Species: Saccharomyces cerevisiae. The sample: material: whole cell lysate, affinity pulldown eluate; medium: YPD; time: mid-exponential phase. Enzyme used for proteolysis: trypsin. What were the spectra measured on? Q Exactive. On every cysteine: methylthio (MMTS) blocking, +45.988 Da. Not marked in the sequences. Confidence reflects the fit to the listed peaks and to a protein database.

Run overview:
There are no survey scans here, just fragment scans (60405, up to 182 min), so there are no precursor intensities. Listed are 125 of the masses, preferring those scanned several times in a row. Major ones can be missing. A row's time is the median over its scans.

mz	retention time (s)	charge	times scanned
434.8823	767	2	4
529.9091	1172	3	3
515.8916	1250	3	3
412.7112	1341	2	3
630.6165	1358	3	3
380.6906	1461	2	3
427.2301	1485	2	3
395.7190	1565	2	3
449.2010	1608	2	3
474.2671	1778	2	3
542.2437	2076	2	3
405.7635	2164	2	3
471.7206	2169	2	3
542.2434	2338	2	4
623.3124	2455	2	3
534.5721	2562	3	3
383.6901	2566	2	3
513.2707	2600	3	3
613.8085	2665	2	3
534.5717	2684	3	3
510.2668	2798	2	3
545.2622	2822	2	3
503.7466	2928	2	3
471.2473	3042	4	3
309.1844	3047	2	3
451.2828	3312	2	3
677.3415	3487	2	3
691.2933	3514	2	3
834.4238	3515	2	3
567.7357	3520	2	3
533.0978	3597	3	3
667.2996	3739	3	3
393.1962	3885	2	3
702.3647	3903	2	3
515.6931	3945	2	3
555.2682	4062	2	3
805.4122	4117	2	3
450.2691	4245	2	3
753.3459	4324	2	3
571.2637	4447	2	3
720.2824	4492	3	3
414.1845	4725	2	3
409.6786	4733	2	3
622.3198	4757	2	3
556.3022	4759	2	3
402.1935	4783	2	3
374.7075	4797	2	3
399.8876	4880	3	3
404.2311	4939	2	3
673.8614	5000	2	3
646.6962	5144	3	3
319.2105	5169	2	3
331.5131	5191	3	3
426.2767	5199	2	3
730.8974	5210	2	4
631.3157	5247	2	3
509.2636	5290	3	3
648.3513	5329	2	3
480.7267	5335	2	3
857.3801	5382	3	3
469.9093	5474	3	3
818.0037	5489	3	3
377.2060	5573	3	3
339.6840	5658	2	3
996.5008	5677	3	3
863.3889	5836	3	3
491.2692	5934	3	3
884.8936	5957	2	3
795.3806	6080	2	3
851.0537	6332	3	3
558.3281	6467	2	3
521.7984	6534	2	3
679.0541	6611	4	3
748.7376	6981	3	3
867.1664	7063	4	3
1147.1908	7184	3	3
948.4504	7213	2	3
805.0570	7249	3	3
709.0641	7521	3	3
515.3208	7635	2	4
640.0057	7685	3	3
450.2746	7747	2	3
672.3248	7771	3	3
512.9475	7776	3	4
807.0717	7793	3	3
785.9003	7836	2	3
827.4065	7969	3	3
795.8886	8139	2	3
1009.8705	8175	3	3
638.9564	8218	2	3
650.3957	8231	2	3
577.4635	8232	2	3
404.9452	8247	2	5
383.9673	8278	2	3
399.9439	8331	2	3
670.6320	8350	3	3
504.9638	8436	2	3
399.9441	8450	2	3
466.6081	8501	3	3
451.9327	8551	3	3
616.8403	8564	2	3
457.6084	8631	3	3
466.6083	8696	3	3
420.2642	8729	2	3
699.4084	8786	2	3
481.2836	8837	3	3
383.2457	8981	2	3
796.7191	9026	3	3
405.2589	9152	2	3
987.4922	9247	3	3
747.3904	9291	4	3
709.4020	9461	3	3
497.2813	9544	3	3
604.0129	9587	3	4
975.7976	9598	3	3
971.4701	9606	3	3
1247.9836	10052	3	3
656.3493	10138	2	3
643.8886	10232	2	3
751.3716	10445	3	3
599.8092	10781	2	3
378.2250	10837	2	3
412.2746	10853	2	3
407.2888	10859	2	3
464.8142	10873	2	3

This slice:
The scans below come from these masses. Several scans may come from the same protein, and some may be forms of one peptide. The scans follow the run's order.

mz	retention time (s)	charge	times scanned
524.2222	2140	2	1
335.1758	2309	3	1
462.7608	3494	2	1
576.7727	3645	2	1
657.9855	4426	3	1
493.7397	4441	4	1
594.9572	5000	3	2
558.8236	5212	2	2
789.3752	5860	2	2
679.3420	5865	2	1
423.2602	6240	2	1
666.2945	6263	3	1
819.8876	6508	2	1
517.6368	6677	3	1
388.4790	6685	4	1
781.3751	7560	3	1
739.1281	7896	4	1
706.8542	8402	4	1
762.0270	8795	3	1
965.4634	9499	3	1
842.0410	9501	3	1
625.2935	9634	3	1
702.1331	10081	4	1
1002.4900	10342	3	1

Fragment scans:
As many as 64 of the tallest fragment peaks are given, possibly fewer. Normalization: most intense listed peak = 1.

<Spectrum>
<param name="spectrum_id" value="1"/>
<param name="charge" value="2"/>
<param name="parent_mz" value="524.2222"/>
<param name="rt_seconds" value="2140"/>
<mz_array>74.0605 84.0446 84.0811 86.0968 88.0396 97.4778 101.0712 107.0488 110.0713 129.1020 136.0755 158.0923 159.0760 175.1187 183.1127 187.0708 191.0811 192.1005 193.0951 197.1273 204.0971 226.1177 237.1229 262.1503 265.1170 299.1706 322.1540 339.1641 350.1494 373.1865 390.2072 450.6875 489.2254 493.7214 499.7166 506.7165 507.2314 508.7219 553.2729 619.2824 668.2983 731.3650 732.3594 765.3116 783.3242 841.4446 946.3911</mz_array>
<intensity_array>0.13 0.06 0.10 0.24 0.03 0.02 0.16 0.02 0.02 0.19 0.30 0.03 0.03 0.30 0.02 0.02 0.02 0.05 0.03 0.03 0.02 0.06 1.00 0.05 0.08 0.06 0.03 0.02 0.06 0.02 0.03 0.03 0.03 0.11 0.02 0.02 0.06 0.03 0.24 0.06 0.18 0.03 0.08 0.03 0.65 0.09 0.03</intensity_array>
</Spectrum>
Explained peaks:
175.1187: y1
262.1503: y2
390.2072: y3
553.2729: y4
668.2983: y5
783.3242: y6
946.3911: y7
265.1170: b2
158.0923: y1-NH3
373.1865: y3-NH3
765.3116: y6-H2O
74.0605: a1
237.1229: a2
84.0446: imm(Q-NH3)
88.0396: imm(D)
101.0712: imm(Q)
136.0755: imm(Y)
Likeliest peptide: TYDDYQSR
Confidence: 99%

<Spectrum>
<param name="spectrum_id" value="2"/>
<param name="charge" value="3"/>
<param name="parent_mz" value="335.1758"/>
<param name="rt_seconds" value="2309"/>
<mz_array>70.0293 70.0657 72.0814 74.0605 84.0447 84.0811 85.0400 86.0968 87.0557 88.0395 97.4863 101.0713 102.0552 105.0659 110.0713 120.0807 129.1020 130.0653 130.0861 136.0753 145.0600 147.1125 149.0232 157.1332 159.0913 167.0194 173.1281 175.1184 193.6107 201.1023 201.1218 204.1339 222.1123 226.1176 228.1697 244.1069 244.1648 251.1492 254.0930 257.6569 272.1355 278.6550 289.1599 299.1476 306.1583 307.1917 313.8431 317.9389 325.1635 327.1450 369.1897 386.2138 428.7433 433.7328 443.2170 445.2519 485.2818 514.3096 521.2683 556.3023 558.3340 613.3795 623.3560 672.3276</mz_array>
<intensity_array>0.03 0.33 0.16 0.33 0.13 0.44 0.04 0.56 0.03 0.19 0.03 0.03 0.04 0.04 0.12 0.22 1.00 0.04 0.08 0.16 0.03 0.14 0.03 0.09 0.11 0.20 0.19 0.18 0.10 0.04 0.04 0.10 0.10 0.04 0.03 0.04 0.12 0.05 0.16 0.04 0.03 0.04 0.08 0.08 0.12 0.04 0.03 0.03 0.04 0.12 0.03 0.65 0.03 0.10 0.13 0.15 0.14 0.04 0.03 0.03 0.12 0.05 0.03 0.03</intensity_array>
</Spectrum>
Explained peaks:
175.1184: y1
289.1599: y2
386.2138: y3
193.6107: y3++
514.3096: y4
257.6569: y4++
613.3795: y5
307.1917: y5++
428.7433: y7++
272.1355: y2-NH3
369.1897: y3-NH3
327.1450: b3-CH4SO
313.8431: p-CH4SO+++
70.0657: imm(P)
72.0814: imm(V)
84.0811: imm(K-NH3)
87.0557: imm(N)
159.0913: imm(W)
Likeliest peptide: M[Oxidation]GWVKPNR
Confidence: 99%

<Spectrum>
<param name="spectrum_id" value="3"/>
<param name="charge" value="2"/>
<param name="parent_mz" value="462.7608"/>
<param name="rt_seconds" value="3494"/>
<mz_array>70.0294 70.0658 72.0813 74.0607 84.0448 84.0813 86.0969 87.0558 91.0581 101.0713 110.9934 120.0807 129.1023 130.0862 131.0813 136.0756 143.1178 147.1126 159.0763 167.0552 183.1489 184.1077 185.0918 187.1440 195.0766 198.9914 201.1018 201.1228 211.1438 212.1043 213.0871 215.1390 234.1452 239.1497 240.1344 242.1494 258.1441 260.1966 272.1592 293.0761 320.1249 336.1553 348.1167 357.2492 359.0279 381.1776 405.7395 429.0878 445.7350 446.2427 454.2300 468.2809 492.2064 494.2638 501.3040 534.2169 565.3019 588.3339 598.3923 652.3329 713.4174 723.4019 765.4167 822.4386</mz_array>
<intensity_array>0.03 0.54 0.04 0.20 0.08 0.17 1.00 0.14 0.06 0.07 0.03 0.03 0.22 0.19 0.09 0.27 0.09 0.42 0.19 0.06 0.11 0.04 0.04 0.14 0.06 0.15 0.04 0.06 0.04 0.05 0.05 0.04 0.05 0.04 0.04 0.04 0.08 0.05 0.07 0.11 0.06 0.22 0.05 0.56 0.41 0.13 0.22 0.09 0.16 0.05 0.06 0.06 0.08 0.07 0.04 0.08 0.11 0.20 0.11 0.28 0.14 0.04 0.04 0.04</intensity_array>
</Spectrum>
Explained peaks:
147.1126: y1
260.1966: y2
357.2492: y3
598.3923: y5
713.4174: y6
405.7395: y7++
212.1043: b2
129.1023: y1-H2O
130.0862: y1-NH3
468.2809: y4-NH3
195.0766: b2-NH3
87.0558: a1
184.1077: a2
183.1489: internal PI-CO
185.0918: internal PD-CO
211.1438: internal PI
213.0871: internal PD
242.1494: internal LQ
454.2300: internal PDLQ
70.0658: imm(P)
84.0448: imm(Q-NH3)
84.0813: imm(K-NH3)
86.0969: imm(L/I)
101.0713: imm(Q)
Likeliest peptide: NPDLQPIK
Confidence: 99%

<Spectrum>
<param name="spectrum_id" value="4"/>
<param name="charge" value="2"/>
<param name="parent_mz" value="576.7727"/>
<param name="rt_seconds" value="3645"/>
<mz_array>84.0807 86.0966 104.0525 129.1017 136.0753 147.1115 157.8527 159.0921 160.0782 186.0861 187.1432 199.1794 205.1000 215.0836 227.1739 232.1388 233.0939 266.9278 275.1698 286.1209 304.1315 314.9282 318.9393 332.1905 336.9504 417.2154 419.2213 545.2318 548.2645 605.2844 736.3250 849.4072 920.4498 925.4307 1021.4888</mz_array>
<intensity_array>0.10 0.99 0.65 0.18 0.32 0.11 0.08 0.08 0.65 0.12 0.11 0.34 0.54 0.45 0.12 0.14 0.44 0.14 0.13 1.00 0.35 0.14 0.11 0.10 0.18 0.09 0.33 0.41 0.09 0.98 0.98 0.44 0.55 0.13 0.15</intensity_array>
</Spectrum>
Explained peaks:
147.1115: y1
275.1698: y3
332.1905: y4
419.2213: y5
736.3250: y8
849.4072: y9
920.4498: y10
1021.4888: y11
233.0939: b2
304.1315: b3
417.2154: b4
605.2844: b6
129.1017: y1-H2O
215.0836: b2-H2O
286.1209: b3-H2O
205.1000: a2
186.0861: internal GAG
84.0807: imm(K-NH3)
86.0966: imm(L/I)
104.0525: imm(M)
Likeliest peptide: MTALMGESGAGK
Confidence: 99%

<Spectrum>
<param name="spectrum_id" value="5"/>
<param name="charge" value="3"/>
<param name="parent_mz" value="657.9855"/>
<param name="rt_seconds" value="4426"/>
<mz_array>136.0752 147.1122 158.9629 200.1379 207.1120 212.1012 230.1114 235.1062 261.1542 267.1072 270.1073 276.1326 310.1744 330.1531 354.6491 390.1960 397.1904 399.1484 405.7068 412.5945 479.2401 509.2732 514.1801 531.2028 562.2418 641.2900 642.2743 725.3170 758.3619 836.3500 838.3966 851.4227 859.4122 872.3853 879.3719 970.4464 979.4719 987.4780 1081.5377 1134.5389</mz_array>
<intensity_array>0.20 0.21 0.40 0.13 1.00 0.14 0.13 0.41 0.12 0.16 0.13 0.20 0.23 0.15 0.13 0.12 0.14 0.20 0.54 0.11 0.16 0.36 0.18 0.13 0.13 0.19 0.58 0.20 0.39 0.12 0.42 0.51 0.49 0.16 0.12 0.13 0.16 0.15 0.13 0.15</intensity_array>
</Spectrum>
Explained peaks:
147.1122: y1
261.1542: y2
390.1960: y3
562.2418: y5
330.1531: y6++
758.3619: y7
859.4122: y8
987.4780: y9
1134.5389: y10
267.1072: b2
725.3170: b6
838.3966: b7
641.2900: y6-H2O
642.2743: y6-NH3
970.4464: y9-NH3
354.6491: b6-NH3++
270.1073: internal PGD
399.1484: internal PGDE
Likeliest peptide: HEKDTNIFQTVPGDENK
Confidence: 99%

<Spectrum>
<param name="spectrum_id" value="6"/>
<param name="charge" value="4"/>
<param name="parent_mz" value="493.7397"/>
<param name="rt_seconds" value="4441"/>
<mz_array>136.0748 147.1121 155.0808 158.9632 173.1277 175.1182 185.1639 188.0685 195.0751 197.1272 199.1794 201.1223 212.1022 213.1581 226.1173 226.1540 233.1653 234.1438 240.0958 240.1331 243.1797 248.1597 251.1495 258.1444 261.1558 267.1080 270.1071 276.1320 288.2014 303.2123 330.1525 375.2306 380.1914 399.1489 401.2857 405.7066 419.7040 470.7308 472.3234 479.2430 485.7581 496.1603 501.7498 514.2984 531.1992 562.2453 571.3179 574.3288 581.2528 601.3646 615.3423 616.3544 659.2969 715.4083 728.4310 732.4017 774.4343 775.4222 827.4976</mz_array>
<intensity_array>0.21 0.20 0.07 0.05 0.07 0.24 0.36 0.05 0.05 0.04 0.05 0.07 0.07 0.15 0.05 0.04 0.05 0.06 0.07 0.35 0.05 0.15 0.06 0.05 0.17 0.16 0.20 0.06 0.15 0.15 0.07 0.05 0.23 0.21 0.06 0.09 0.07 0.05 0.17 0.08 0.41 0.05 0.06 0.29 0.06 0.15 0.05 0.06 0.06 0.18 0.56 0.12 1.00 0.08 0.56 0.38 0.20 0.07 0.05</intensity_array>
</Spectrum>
The same neutral mass as scan 5, in a different charge state and at about the same time. Recurring here: scan 5's b2, y1, y2, y5 and y6++.
Explained peaks:
147.1121: y1
261.1558: y2
562.2453: y5
659.2969: y6
330.1525: y6++
267.1080: b2
419.7040: b7++
270.1071: internal PGD
399.1489: internal PGDE
Likeliest peptide: HEKDTNIFQTVPGDENK
Confidence: 90%

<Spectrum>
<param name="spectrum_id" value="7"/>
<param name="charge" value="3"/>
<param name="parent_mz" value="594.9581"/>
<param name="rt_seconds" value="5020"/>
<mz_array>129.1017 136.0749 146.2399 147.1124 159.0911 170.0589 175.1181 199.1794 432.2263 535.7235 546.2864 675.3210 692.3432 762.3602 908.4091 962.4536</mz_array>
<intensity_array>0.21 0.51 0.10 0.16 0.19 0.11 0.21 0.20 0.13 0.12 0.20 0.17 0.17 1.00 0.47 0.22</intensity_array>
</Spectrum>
Explained peaks:
175.1181: y1
546.2864: y4
762.3602: y6
432.2263: b4
692.3432: b6
908.4091: b8
136.0749: imm(Y)
Likeliest peptide: KGM[Oxidation]VPYSEISEEEIR
Confidence: 99%

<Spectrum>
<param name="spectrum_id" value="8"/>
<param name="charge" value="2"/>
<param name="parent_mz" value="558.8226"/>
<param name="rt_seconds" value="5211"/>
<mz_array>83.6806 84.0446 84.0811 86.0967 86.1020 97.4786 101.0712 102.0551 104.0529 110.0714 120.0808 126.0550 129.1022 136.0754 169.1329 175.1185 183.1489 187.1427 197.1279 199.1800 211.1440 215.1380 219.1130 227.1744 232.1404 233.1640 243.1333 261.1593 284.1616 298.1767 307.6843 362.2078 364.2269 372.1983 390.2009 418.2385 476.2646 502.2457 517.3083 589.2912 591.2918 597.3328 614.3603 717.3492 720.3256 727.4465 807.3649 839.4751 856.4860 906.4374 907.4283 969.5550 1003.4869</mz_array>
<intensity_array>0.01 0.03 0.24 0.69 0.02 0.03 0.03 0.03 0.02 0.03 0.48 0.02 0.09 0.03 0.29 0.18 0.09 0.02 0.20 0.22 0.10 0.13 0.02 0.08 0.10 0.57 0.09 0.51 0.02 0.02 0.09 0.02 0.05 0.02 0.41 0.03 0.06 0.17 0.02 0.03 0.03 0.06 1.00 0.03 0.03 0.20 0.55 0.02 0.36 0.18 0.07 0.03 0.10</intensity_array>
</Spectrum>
Explained peaks:
175.1185: y1
418.2385: y3
517.3083: y4
614.3603: y5
307.6843: y5++
727.4465: y6
364.2269: y6++
856.4860: y7
261.1593: b2
390.2009: b3
597.3328: y5-NH3
233.1640: a2
362.2078: a3
169.1329: internal PV-CO
183.1489: internal IP-CO
197.1279: internal PV
211.1440: internal IP
215.1380: internal LE-CO
243.1333: internal LE
84.0446: imm(E-H2O)
84.0811: imm(K-NH3)
86.0967: imm(L/I)
102.0551: imm(E)
120.0808: imm(F)
Likeliest peptide: FLEIPVKDR
Confidence: 99%

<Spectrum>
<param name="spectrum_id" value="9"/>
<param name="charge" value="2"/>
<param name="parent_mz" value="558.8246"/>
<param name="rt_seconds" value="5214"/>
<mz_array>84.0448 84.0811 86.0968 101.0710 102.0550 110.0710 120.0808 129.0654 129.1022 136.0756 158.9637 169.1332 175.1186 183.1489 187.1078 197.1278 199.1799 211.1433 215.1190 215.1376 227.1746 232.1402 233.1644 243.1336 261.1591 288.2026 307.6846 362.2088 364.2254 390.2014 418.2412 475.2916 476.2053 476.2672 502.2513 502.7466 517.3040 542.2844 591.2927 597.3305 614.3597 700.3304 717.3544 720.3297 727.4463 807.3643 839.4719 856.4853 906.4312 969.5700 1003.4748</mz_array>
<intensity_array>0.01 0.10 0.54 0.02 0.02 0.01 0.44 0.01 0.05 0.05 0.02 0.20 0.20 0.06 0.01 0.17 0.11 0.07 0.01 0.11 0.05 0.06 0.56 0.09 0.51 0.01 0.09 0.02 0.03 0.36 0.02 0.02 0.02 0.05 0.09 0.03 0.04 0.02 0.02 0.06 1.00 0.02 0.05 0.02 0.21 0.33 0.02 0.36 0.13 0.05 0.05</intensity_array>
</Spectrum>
Same precursor as scan 8 and at about the same time. Shared peaks include scan 8's y1, y3, y4, y5, y5++, y6, y6++ and y7.
Explained peaks:
175.1186: y1
418.2412: y3
517.3040: y4
614.3597: y5
307.6846: y5++
727.4463: y6
364.2254: y6++
856.4853: y7
969.5700: y8
261.1591: b2
390.2014: b3
597.3305: y5-NH3
233.1644: a2
362.2088: a3
169.1332: internal PV-CO
183.1489: internal IP-CO
197.1278: internal PV
211.1433: internal IP
215.1376: internal LE-CO
243.1336: internal LE
84.0448: imm(E-H2O)
84.0811: imm(K-NH3)
86.0968: imm(L/I)
102.0550: imm(E)
120.0808: imm(F)
Likeliest peptide: FLEIPVKDR
Confidence: 99%

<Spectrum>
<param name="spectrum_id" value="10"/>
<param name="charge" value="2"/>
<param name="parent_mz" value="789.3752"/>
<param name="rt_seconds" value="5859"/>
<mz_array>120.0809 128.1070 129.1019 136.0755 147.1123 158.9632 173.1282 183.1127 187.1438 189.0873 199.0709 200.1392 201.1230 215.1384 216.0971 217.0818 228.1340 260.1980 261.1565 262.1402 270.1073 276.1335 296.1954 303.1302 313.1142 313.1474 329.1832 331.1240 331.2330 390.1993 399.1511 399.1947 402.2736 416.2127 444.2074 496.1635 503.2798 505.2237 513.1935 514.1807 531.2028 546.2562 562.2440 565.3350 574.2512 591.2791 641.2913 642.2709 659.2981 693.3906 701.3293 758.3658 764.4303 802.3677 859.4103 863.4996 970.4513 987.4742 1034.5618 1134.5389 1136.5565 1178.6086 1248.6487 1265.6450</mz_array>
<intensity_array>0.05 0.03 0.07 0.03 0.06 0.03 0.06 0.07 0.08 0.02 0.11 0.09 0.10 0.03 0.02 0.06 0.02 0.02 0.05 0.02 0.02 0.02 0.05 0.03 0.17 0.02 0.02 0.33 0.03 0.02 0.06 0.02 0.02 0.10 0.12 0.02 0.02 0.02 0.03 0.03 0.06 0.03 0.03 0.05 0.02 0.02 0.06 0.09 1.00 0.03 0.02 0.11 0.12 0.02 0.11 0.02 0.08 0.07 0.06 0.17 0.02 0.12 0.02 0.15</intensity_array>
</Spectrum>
Relative to scan 6, the neutral mass is about 394.19 Da lighter. Recurring here: scan 6's y1, y2, y5 and y6.
Explained peaks:
147.1123: y1
261.1565: y2
390.1993: y3
505.2237: y4
562.2440: y5
659.2981: y6
758.3658: y7
859.4103: y8
987.4742: y9
1134.5389: y10
217.0818: b2
331.1240: b3
444.2074: b4
591.2791: b5
129.1019: y1-H2O
641.2913: y6-H2O
642.2709: y6-NH3
970.4513: y9-NH3
199.0709: b2-H2O
313.1142: b3-H2O
574.2512: b5-NH3
701.3293: b6-H2O
802.3677: b7-H2O
189.0873: a2
303.1302: a3
416.2127: a4
173.1282: internal TV-CO
183.1127: internal TV-H2O
200.1392: internal NI-CO
201.1230: internal TV
216.0971: internal TN
228.1340: internal NI
270.1073: internal PGD
276.1335: internal FQ
329.1832: internal TNI
399.1511: internal PGDE
513.1935: internal PGDEN
120.0809: imm(F)
Likeliest peptide: DTNIFQTVPGDENK
Confidence: 99%

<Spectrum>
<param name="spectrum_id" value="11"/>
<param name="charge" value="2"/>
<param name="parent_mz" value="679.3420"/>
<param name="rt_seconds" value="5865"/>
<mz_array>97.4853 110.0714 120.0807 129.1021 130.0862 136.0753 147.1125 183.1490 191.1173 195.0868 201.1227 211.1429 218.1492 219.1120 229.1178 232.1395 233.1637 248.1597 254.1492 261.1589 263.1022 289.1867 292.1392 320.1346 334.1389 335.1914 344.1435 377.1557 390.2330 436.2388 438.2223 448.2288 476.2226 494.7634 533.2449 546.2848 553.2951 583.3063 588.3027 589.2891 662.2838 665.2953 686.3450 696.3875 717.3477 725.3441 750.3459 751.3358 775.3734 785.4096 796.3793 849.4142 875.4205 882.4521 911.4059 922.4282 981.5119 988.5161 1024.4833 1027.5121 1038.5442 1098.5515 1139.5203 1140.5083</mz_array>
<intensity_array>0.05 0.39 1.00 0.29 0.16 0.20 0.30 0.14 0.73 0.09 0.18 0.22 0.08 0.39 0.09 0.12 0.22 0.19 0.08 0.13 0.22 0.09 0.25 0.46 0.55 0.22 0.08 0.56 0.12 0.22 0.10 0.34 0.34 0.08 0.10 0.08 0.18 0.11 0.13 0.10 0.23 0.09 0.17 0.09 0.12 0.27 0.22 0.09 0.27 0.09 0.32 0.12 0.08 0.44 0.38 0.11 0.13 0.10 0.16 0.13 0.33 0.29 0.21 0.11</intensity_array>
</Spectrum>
Explained peaks:
147.1125: y1
248.1597: y2
335.1914: y3
436.2388: y4
583.3063: y5
696.3875: y6
882.4521: y8
1038.5442: y10
588.3027: y11++
320.1346: b3
377.1557: b4
476.2226: b5
533.2449: b6
662.2838: b7
775.3734: b8
129.1021: y1-H2O
130.0862: y1-NH3
292.1392: a3
448.2288: a5
195.0868: internal HG
233.1637: internal LF-CO
261.1589: internal LF
110.0714: imm(H)
120.0807: imm(F)
Likeliest peptide: [Gln->pyro-Glu]-QAHGVGELFTSTK
Confidence: 99%
Apparently also in the isolation window: AFDLDAGDYTAAK/2 at m/z 679.31, with y2 218.1492, b2 219.1120, y3 289.1867, b3 334.1389, y4 390.2330, y5 553.2951, y7 725.3441, y8 796.3793, y9 911.4059, y11 1139.5203

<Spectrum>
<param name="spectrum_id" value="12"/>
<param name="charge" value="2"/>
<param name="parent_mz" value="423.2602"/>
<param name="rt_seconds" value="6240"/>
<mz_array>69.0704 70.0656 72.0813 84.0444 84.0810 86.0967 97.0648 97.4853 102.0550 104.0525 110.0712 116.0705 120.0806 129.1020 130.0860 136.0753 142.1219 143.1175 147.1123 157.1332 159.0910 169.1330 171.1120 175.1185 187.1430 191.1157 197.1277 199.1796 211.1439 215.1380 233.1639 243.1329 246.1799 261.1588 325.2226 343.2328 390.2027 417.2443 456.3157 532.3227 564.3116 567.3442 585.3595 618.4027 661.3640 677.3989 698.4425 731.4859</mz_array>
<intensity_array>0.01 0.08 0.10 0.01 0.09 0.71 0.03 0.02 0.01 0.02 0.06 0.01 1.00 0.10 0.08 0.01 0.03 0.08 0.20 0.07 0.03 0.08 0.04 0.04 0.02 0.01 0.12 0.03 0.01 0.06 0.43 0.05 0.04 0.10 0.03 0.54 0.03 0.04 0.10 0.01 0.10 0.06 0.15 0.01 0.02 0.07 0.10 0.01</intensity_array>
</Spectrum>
Compared with scan 8, this peptide measures about 271.12 Da lighter. Recurring here: scan 8's b2 and b3. Shifted by that mass: scan 8's y3 to 147.1123 (y1 here), y4 to 246.1799 (y2 here), y5 to 343.2328 (y3 here), y6 to 456.3157 (y4 here), y7 to 585.3595 (y5 here).
Explained peaks:
147.1123: y1
246.1799: y2
343.2328: y3
456.3157: y4
585.3595: y5
698.4425: y6
261.1588: b2
390.2027: b3
129.1020: y1-H2O
130.0860: y1-NH3
325.2226: y3-H2O
567.3442: y5-H2O
233.1639: a2
169.1330: internal PV-CO
197.1277: internal PV
211.1439: internal IP
215.1380: internal LE-CO
243.1329: internal LE
70.0656: imm(P)
72.0813: imm(V)
84.0444: imm(E-H2O)
84.0810: imm(K-NH3)
86.0967: imm(L/I)
102.0550: imm(E)
120.0806: imm(F)
Likeliest peptide: FLEIPVK
Confidence: 99%

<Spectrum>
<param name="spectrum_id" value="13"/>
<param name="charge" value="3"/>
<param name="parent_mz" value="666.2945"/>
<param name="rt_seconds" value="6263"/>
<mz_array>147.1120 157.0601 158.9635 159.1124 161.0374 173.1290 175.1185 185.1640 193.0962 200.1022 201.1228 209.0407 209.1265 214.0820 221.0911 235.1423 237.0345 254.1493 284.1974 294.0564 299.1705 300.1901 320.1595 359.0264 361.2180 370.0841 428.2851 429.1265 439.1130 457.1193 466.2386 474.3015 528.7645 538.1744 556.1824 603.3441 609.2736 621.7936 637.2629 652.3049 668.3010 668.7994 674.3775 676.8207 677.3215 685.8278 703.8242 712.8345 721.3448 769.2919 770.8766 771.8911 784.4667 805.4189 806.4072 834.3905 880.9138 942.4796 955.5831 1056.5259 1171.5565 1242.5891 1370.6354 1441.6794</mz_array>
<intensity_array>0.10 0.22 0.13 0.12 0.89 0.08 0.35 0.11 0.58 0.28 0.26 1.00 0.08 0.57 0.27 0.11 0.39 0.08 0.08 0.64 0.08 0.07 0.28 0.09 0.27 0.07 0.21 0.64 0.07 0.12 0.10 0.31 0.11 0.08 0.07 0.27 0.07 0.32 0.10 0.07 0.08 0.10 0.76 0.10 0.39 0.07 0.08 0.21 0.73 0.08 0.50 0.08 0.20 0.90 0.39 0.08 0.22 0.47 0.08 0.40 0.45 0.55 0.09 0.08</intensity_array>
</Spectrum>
Explained peaks:
175.1185: y1
361.2180: y3
474.3015: y4
603.3441: y5
674.3775: y6
805.4189: y7
942.4796: y8
1056.5259: y9
528.7645: y9++
1171.5565: y10
1242.5891: y11
621.7936: y11++
1370.6354: y12
685.8278: y12++
1441.6794: y13
721.3448: y13++
770.8766: y14++
880.9138: y16++
237.0345: b2
294.0564: b3
457.1193: b4
556.1824: b5
676.8207: y12-H2O++
712.8345: y13-NH3++
439.1130: b4-H2O
538.1744: b5-H2O
209.0407: a2
429.1265: a4
173.1290: internal LS-CO
193.0962: internal GY-CO
200.1022: internal AQ
201.1228: internal LS
221.0911: internal GY
299.1705: internal VAQ
300.1901: internal LSV
320.1595: internal GYV
Likeliest peptide: SCGYVAQADNHMAELSVR
Confidence: 99%

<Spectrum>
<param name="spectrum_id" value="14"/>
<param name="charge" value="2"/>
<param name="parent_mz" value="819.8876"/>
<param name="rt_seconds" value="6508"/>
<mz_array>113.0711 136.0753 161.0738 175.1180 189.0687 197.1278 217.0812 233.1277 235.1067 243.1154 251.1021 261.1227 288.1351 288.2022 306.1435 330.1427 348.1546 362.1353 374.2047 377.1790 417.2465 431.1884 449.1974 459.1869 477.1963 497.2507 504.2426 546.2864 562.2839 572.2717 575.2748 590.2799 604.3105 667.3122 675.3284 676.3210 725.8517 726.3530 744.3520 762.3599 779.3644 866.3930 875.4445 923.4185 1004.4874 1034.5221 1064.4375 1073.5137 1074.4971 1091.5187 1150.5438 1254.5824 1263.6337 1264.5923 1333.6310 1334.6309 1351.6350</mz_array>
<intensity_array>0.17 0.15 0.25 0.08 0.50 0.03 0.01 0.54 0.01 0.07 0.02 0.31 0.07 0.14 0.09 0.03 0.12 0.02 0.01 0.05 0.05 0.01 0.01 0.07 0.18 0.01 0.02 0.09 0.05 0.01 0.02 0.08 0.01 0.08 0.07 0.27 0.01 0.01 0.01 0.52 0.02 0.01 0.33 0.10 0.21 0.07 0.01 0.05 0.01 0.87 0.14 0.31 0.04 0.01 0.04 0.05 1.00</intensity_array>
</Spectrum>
Against scan 7, the neutral mass is about 144.09 Da lighter. Recurring here: scan 7's y1, y4 and y6. Shifted by that mass: scan 7's b4 to 288.1351 (b3 here).
Explained peaks:
175.1180: y1
288.2022: y2
417.2465: y3
546.2864: y4
675.3284: y5
762.3599: y6
875.4445: y7
1004.4874: y8
1091.5187: y9
1254.5824: y10
1351.6350: y11
676.3210: y11++
725.8517: y12++
189.0687: b2
288.1351: b3
744.3520: y6-H2O
1073.5137: y9-H2O
1074.4971: y9-NH3
1333.6310: y11-H2O
667.3122: y11-H2O++
161.0738: a2
197.1278: internal VP
217.0812: internal SE
233.1277: internal PY-CO
251.1021: internal YS
261.1227: internal PY
330.1427: internal PYS-H2O
348.1546: internal PYS
477.1963: internal PYSE
590.2799: internal PYSEI
136.0753: imm(Y)
726.3530: y12++ 13C
1334.6309: y11-H2O 13C
Likeliest peptide: GMVPYSEISEEEIR
Confidence: 99%

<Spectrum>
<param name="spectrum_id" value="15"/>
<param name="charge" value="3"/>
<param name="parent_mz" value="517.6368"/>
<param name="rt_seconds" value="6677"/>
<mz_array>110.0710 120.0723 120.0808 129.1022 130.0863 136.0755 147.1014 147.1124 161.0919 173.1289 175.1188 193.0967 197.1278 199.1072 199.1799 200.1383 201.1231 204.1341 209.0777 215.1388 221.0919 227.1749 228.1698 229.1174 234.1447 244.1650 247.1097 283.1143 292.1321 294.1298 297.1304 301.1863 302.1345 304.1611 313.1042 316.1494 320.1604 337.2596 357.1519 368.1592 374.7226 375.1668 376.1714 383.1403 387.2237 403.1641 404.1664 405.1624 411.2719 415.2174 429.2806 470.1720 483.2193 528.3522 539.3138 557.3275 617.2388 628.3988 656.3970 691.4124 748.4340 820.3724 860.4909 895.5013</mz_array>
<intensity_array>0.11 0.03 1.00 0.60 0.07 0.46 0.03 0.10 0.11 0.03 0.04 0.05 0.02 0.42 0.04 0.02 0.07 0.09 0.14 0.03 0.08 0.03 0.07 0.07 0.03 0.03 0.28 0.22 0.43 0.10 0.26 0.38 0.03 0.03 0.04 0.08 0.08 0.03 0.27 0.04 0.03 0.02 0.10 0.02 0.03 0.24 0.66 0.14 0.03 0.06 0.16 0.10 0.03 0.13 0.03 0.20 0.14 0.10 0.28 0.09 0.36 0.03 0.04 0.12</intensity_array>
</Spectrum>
Explained peaks:
147.1124: y1
204.1341: y2
301.1863: y3
429.2806: y4
528.3522: y5
691.4124: y6
748.4340: y7
374.7226: y7++
895.5013: y8
557.3275: b5
656.3970: b6
860.4909: b8
129.1022: y1-H2O
130.0863: y1-NH3
411.2719: y4-H2O
337.2596: b3-H2O
539.3138: b5-H2O
628.3988: a6
302.1345: internal SDV
316.1494: internal LSD
320.1604: internal GYV
368.1592: internal FGY
415.2174: internal LSDV
120.0808: imm(F)
136.0755: imm(Y)
Likeliest peptide: KLLSDVFGYVKPGK
Confidence: 99%

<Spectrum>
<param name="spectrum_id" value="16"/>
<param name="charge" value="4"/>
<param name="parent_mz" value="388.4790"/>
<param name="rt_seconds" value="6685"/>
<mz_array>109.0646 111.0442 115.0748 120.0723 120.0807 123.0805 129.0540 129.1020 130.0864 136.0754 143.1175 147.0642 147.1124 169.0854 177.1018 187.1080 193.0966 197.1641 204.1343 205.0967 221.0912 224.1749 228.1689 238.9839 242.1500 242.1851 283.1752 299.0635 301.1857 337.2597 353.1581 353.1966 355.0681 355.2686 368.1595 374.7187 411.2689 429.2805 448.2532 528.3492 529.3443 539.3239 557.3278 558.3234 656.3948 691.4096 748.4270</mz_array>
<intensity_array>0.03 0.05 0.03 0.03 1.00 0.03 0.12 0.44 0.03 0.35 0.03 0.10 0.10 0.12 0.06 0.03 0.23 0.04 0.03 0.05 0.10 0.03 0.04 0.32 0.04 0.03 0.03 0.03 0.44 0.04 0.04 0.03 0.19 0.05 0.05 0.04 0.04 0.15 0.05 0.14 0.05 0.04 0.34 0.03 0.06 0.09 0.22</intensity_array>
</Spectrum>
The same neutral mass as scan 15, at another charge and at about the same time. Shared peaks include that scan's y1, y2, y3, y4, y5, y6, y7 and y7++.
Explained peaks:
147.1124: y1
204.1343: y2
301.1857: y3
429.2805: y4
528.3492: y5
691.4096: y6
748.4270: y7
374.7187: y7++
448.2532: y8++
242.1851: b2
355.2686: b3
557.3278: b5
656.3948: b6
129.1020: y1-H2O
130.0864: y1-NH3
187.1080: y2-NH3
283.1752: y3-H2O
411.2689: y4-H2O
224.1749: b2-H2O
337.2597: b3-H2O
177.1018: internal FG-CO
193.0966: internal GY-CO
205.0967: internal FG
221.0912: internal GY
228.1689: internal VK
368.1595: internal FGY
120.0807: imm(F)
136.0754: imm(Y)
Likeliest peptide: KLLSDVFGYVKPGK
Confidence: 99%

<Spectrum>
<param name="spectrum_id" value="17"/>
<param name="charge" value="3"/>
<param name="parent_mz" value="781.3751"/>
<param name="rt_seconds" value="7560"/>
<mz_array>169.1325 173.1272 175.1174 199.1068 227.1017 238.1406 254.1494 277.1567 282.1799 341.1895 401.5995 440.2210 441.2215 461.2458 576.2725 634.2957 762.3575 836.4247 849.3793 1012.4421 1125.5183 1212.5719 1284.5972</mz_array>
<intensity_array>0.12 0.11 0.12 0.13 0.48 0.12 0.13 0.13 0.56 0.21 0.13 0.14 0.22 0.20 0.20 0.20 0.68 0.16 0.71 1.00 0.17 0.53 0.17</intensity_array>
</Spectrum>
Explained peaks:
175.1174: y1
461.2458: y4
576.2725: y5
762.3575: y6
849.3793: y7
1012.4421: y8
1125.5183: y9
1212.5719: y10
282.1799: b3-H2O
Likeliest peptide: VSLVEAQAM[Oxidation]NASIYSWDNATR
Confidence: 90%

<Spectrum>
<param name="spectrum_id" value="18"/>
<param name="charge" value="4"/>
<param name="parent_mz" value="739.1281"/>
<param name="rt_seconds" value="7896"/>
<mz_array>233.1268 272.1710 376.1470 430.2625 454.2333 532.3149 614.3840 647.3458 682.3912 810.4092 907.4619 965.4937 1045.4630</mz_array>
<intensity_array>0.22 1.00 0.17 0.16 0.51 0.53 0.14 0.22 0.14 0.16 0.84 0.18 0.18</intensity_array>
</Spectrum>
Explained peaks:
532.3149: y5
647.3458: y6
810.4092: y7
907.4619: y8
454.2333: y8++
376.1470: internal PYD
Likeliest peptide: VIAEKDVFTWNHLDYTIPYDGATRK via the M+1 peak
Confidence: 60%

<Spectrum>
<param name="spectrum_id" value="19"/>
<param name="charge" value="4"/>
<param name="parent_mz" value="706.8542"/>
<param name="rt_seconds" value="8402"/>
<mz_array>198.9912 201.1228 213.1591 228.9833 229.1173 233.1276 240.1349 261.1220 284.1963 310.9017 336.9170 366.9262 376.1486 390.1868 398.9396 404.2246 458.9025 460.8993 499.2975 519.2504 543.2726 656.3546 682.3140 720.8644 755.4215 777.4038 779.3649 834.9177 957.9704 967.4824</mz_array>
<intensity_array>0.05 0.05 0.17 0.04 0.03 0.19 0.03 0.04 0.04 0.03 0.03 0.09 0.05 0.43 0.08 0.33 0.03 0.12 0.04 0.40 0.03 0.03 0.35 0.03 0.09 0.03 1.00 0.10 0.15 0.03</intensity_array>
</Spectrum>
Explained peaks:
404.2246: y4
519.2504: y5
682.3140: y6
779.3649: y7
390.1868: y7++
213.1591: b2
284.1963: b3
656.3546: b6
755.4215: b7
720.8644: b12++
777.4038: b13++
834.9177: b14++
957.9704: b16-H2O++
201.1228: internal LD-CO
229.1173: internal LD
233.1276: internal PY-CO
261.1220: internal PY
376.1486: internal PYD
Likeliest peptide: VIAEKDVFTWNHLDYTIPYDGATR
Confidence: 90%

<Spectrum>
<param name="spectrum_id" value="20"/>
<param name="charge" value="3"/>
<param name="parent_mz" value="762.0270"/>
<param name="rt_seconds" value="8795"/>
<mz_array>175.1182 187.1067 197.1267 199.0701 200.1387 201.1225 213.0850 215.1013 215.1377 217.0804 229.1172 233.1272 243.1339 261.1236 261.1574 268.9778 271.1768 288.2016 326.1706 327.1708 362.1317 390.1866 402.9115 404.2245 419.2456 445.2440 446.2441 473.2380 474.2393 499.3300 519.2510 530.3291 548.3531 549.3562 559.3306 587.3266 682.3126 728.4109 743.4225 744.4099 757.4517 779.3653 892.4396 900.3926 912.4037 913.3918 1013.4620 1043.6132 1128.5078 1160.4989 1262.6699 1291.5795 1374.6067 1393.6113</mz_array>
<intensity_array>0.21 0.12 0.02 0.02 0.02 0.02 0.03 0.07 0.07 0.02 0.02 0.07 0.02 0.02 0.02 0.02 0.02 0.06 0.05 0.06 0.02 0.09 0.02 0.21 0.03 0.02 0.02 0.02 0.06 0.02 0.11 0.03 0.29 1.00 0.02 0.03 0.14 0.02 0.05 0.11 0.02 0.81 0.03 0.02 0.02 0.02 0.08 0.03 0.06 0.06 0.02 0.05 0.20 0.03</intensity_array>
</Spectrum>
Compared with scan 19, this peptide measures about 540.33 Da lighter. Recurring here: scan 19's y4, y5, y6, y7 and y7++.
Explained peaks:
175.1182: y1
404.2245: y4
519.2510: y5
682.3126: y6
779.3653: y7
390.1866: y7++
892.4396: y8
215.1013: b2
900.3926: b7
1128.5078: b9
1291.5795: b10
1374.6067: b11-H2O
187.1067: a2
197.1267: internal TI-H2O
201.1225: internal LD-CO
215.1377: internal TI
229.1172: internal LD
233.1272: internal PY-CO
261.1236: internal PY
Likeliest peptide: DVFTWNHLDYTIPYDGATR
Confidence: 99%

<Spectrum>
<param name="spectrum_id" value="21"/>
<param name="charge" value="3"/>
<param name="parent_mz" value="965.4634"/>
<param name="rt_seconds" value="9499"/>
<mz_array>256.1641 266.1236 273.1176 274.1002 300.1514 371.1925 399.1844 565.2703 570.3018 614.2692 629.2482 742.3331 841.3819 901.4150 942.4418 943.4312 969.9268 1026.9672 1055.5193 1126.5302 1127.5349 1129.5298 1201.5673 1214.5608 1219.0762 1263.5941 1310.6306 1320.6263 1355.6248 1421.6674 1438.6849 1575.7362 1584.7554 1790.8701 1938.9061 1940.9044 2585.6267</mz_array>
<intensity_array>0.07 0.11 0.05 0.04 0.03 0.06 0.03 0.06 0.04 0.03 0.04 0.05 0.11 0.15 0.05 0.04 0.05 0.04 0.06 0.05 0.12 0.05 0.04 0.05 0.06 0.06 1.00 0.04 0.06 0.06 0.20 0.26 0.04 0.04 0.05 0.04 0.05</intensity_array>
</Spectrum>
Explained peaks:
565.2703: y4
841.3819: y6
1055.5193: y8
1310.6306: y11
1438.6849: y12
1575.7362: y13
1938.9061: y16
969.9268: y16++
1126.5302: y19++
1219.0762: y21++
1355.6248: y24++
256.1641: b3
371.1925: b4
1584.7554: b15
1940.9044: b19
273.1176: y2-NH3
1421.6674: y12-NH3
266.1236: internal HQ
274.1002: internal ADS
300.1514: internal LAD
Likeliest peptide: ALADSGQSILCTIHQPSATLFEQFDR
Confidence: 99%

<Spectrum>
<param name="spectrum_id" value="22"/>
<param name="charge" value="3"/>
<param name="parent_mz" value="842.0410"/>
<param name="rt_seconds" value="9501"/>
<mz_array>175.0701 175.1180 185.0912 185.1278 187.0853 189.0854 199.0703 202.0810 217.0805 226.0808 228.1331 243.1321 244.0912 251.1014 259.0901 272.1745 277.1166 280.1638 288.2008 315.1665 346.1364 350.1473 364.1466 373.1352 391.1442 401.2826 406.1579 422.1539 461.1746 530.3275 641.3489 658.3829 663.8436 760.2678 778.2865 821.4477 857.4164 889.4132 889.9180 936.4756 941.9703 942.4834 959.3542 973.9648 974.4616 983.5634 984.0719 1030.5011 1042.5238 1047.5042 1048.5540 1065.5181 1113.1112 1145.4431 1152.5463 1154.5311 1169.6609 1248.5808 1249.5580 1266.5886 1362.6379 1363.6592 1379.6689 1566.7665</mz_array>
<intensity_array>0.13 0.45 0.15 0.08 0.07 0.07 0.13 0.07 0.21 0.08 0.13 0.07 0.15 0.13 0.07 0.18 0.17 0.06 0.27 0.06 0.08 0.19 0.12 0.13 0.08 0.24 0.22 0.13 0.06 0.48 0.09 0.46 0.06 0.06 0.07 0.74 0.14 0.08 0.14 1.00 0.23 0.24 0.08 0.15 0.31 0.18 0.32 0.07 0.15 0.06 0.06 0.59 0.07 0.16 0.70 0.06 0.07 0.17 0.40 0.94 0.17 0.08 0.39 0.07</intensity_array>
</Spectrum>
Explained peaks:
175.1180: y1
288.2008: y2
401.2826: y3
530.3275: y4
658.3829: y5
821.4477: y6
936.4756: y7
1065.5181: y8
1152.5463: y9
1266.5886: y10
1379.6689: y11
175.0701: b2
391.1442: b4
959.3542: b8
1145.4431: b9
1047.5042: y8-H2O
1248.5808: y10-H2O
1249.5580: y10-NH3
1362.6379: y11-NH3
244.0912: b3-H2O
373.1352: b4-H2O
778.2865: b7-H2O
189.0854: internal SE-CO
199.0703: internal SE-H2O
202.0810: internal NS
217.0805: internal SE
228.1331: internal LN
243.1321: internal EL
259.0901: internal EE
277.1166: internal EF
315.1665: internal LNS
346.1364: internal SEF-H2O
350.1473: internal YW
364.1466: internal SEF
406.1579: internal EFE
422.1539: internal EEY
Likeliest peptide: SSSEFEEYWLNSEDYQELLR
Confidence: 99%

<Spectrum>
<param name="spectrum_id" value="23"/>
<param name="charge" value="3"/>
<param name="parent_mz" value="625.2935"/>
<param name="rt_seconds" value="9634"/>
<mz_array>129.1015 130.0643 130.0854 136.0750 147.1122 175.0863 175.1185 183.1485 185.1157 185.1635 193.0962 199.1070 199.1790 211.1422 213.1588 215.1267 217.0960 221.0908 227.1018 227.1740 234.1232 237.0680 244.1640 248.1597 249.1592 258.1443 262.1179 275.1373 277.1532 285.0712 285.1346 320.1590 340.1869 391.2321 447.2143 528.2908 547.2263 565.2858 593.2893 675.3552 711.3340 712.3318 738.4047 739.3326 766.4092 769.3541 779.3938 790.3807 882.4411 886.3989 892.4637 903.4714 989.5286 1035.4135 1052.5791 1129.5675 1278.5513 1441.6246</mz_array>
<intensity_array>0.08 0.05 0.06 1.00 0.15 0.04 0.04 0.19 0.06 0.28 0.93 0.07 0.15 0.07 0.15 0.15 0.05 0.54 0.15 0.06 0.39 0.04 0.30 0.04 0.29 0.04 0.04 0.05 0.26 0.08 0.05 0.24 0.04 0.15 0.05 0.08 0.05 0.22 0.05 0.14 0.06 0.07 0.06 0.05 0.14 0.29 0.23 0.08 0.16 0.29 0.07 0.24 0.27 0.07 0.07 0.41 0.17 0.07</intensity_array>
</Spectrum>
Explained peaks:
147.1122: y1
244.1640: y2
391.2321: y3
528.2908: y4
675.3552: y5
790.3807: y6
903.4714: y7
1129.5675: y9
565.2858: y9++
1278.5513: y10
1441.6246: y11
221.0908: b2
320.1590: b3
129.1015: y1-H2O
130.0854: y1-NH3
193.0962: a2
185.1635: internal VI-CO
199.1070: internal PE-CO
213.1588: internal VI
227.1018: internal PE
249.1592: internal IY-CO
277.1532: internal IY
285.1346: internal FH
340.1869: internal PEL
547.2263: internal DFHF
739.3326: internal PELDFH
136.0750: imm(Y)
Likeliest peptide: GYVIYCPELDFHFPK
Confidence: 99%

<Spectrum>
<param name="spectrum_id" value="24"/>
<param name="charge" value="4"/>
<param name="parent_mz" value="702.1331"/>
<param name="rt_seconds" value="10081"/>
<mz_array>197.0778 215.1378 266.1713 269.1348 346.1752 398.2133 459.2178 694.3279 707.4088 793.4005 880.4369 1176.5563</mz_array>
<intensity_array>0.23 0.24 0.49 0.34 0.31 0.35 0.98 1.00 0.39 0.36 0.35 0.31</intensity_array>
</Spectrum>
Explained peaks:
398.2133: y3
707.4088: y6
694.3279: b5
793.4005: b6
880.4369: b7
346.1752: internal PFT
Likeliest peptide: RLM[Oxidation]YNVSPFTYVVQALVTPLVHNK
Confidence: 60%

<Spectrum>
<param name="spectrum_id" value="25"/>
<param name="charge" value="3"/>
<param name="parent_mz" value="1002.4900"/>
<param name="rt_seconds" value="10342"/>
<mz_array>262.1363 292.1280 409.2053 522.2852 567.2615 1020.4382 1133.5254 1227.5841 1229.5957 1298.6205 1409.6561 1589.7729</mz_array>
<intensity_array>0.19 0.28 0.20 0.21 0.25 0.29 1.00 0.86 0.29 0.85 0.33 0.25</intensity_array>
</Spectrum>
Explained peaks:
262.1363: y2
409.2053: y3
522.2852: y4
1227.5841: y10
1298.6205: y11
1589.7729: y13
1020.4382: b10
1133.5254: b11
1409.6561: y12-NH3
292.1280: internal YQ
Likeliest peptide: TATNM[Oxidation]VNNSAIVAIYQAGENIYELFDK
Confidence: 90%

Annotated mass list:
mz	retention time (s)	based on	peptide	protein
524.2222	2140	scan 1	TYDDYQSR	PDR12
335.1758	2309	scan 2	M[Oxidation]GWVKPNR	PDR12
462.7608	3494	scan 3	NPDLQPIK	THI7 (or a close relative)
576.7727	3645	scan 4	MTALMGESGAGK	PDR12 (or a close relative)
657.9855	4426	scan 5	HEKDTNIFQTVPGDENK	PDR12
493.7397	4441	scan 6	HEKDTNIFQTVPGDENK	PDR12
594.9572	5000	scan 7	KGM[Oxidation]VPYSEISEEEIR	THI7 (or a close relative)
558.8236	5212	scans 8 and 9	FLEIPVKDR	THI7
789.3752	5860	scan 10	DTNIFQTVPGDENK	PDR12
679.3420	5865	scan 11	[Gln->pyro-Glu]-QAHGVGELFTSTK	THI7
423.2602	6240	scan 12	FLEIPVK	THI7 (or a close relative)
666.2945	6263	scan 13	SCGYVAQADNHMAELSVR	PDR12
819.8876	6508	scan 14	GMVPYSEISEEEIR	THI7 (or a close relative)
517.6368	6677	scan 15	KLLSDVFGYVKPGK	PDR12
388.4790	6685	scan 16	KLLSDVFGYVKPGK	PDR12
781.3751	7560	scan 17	VSLVEAQAM[Oxidation]NASIYSWDNATR	PDR12
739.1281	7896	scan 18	VIAEKDVFTWNHLDYTIPYDGATRK via the M+1 peak (uncertain)	PDR12, if the peptide is right
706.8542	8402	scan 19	VIAEKDVFTWNHLDYTIPYDGATR	PDR12
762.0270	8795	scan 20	DVFTWNHLDYTIPYDGATR	PDR12
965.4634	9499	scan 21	ALADSGQSILCTIHQPSATLFEQFDR	PDR12
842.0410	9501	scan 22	SSSEFEEYWLNSEDYQELLR	PDR12
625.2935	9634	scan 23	GYVIYCPELDFHFPK	PDR12
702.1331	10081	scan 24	RLM[Oxidation]YNVSPFTYVVQALVTPLVHNK (uncertain)	PDR12, if the peptide is right
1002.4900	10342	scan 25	TATNM[Oxidation]VNNSAIVAIYQAGENIYELFDK	PDR12

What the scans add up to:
- Scans 1, 2, 4, 5, 6, 10, 13, 15, 16, 17, 19, 20, 21, 22, 23 and 25: 14 peptides of ATP-dependent permease PDR12 (PDR12, Q02785). These scans cover residues 224-238, 304-324, 340-366, 391-398, 430-457, 835-884, 918-935, 1028-1053 and 1491-1507 of its 1511 residues. 1 of the peptides could also come from a close relative. Scans 18 and 24 may belong here too.
- Scans 3, 7, 8, 9, 11, 12 and 14: 6 peptides of Thiamine transporter (THI7, Q05998). These scans cover residues 13-21, 29-36, 220-232 and 527-541 of its 598 residues. 4 of the peptides could also come from a close relative.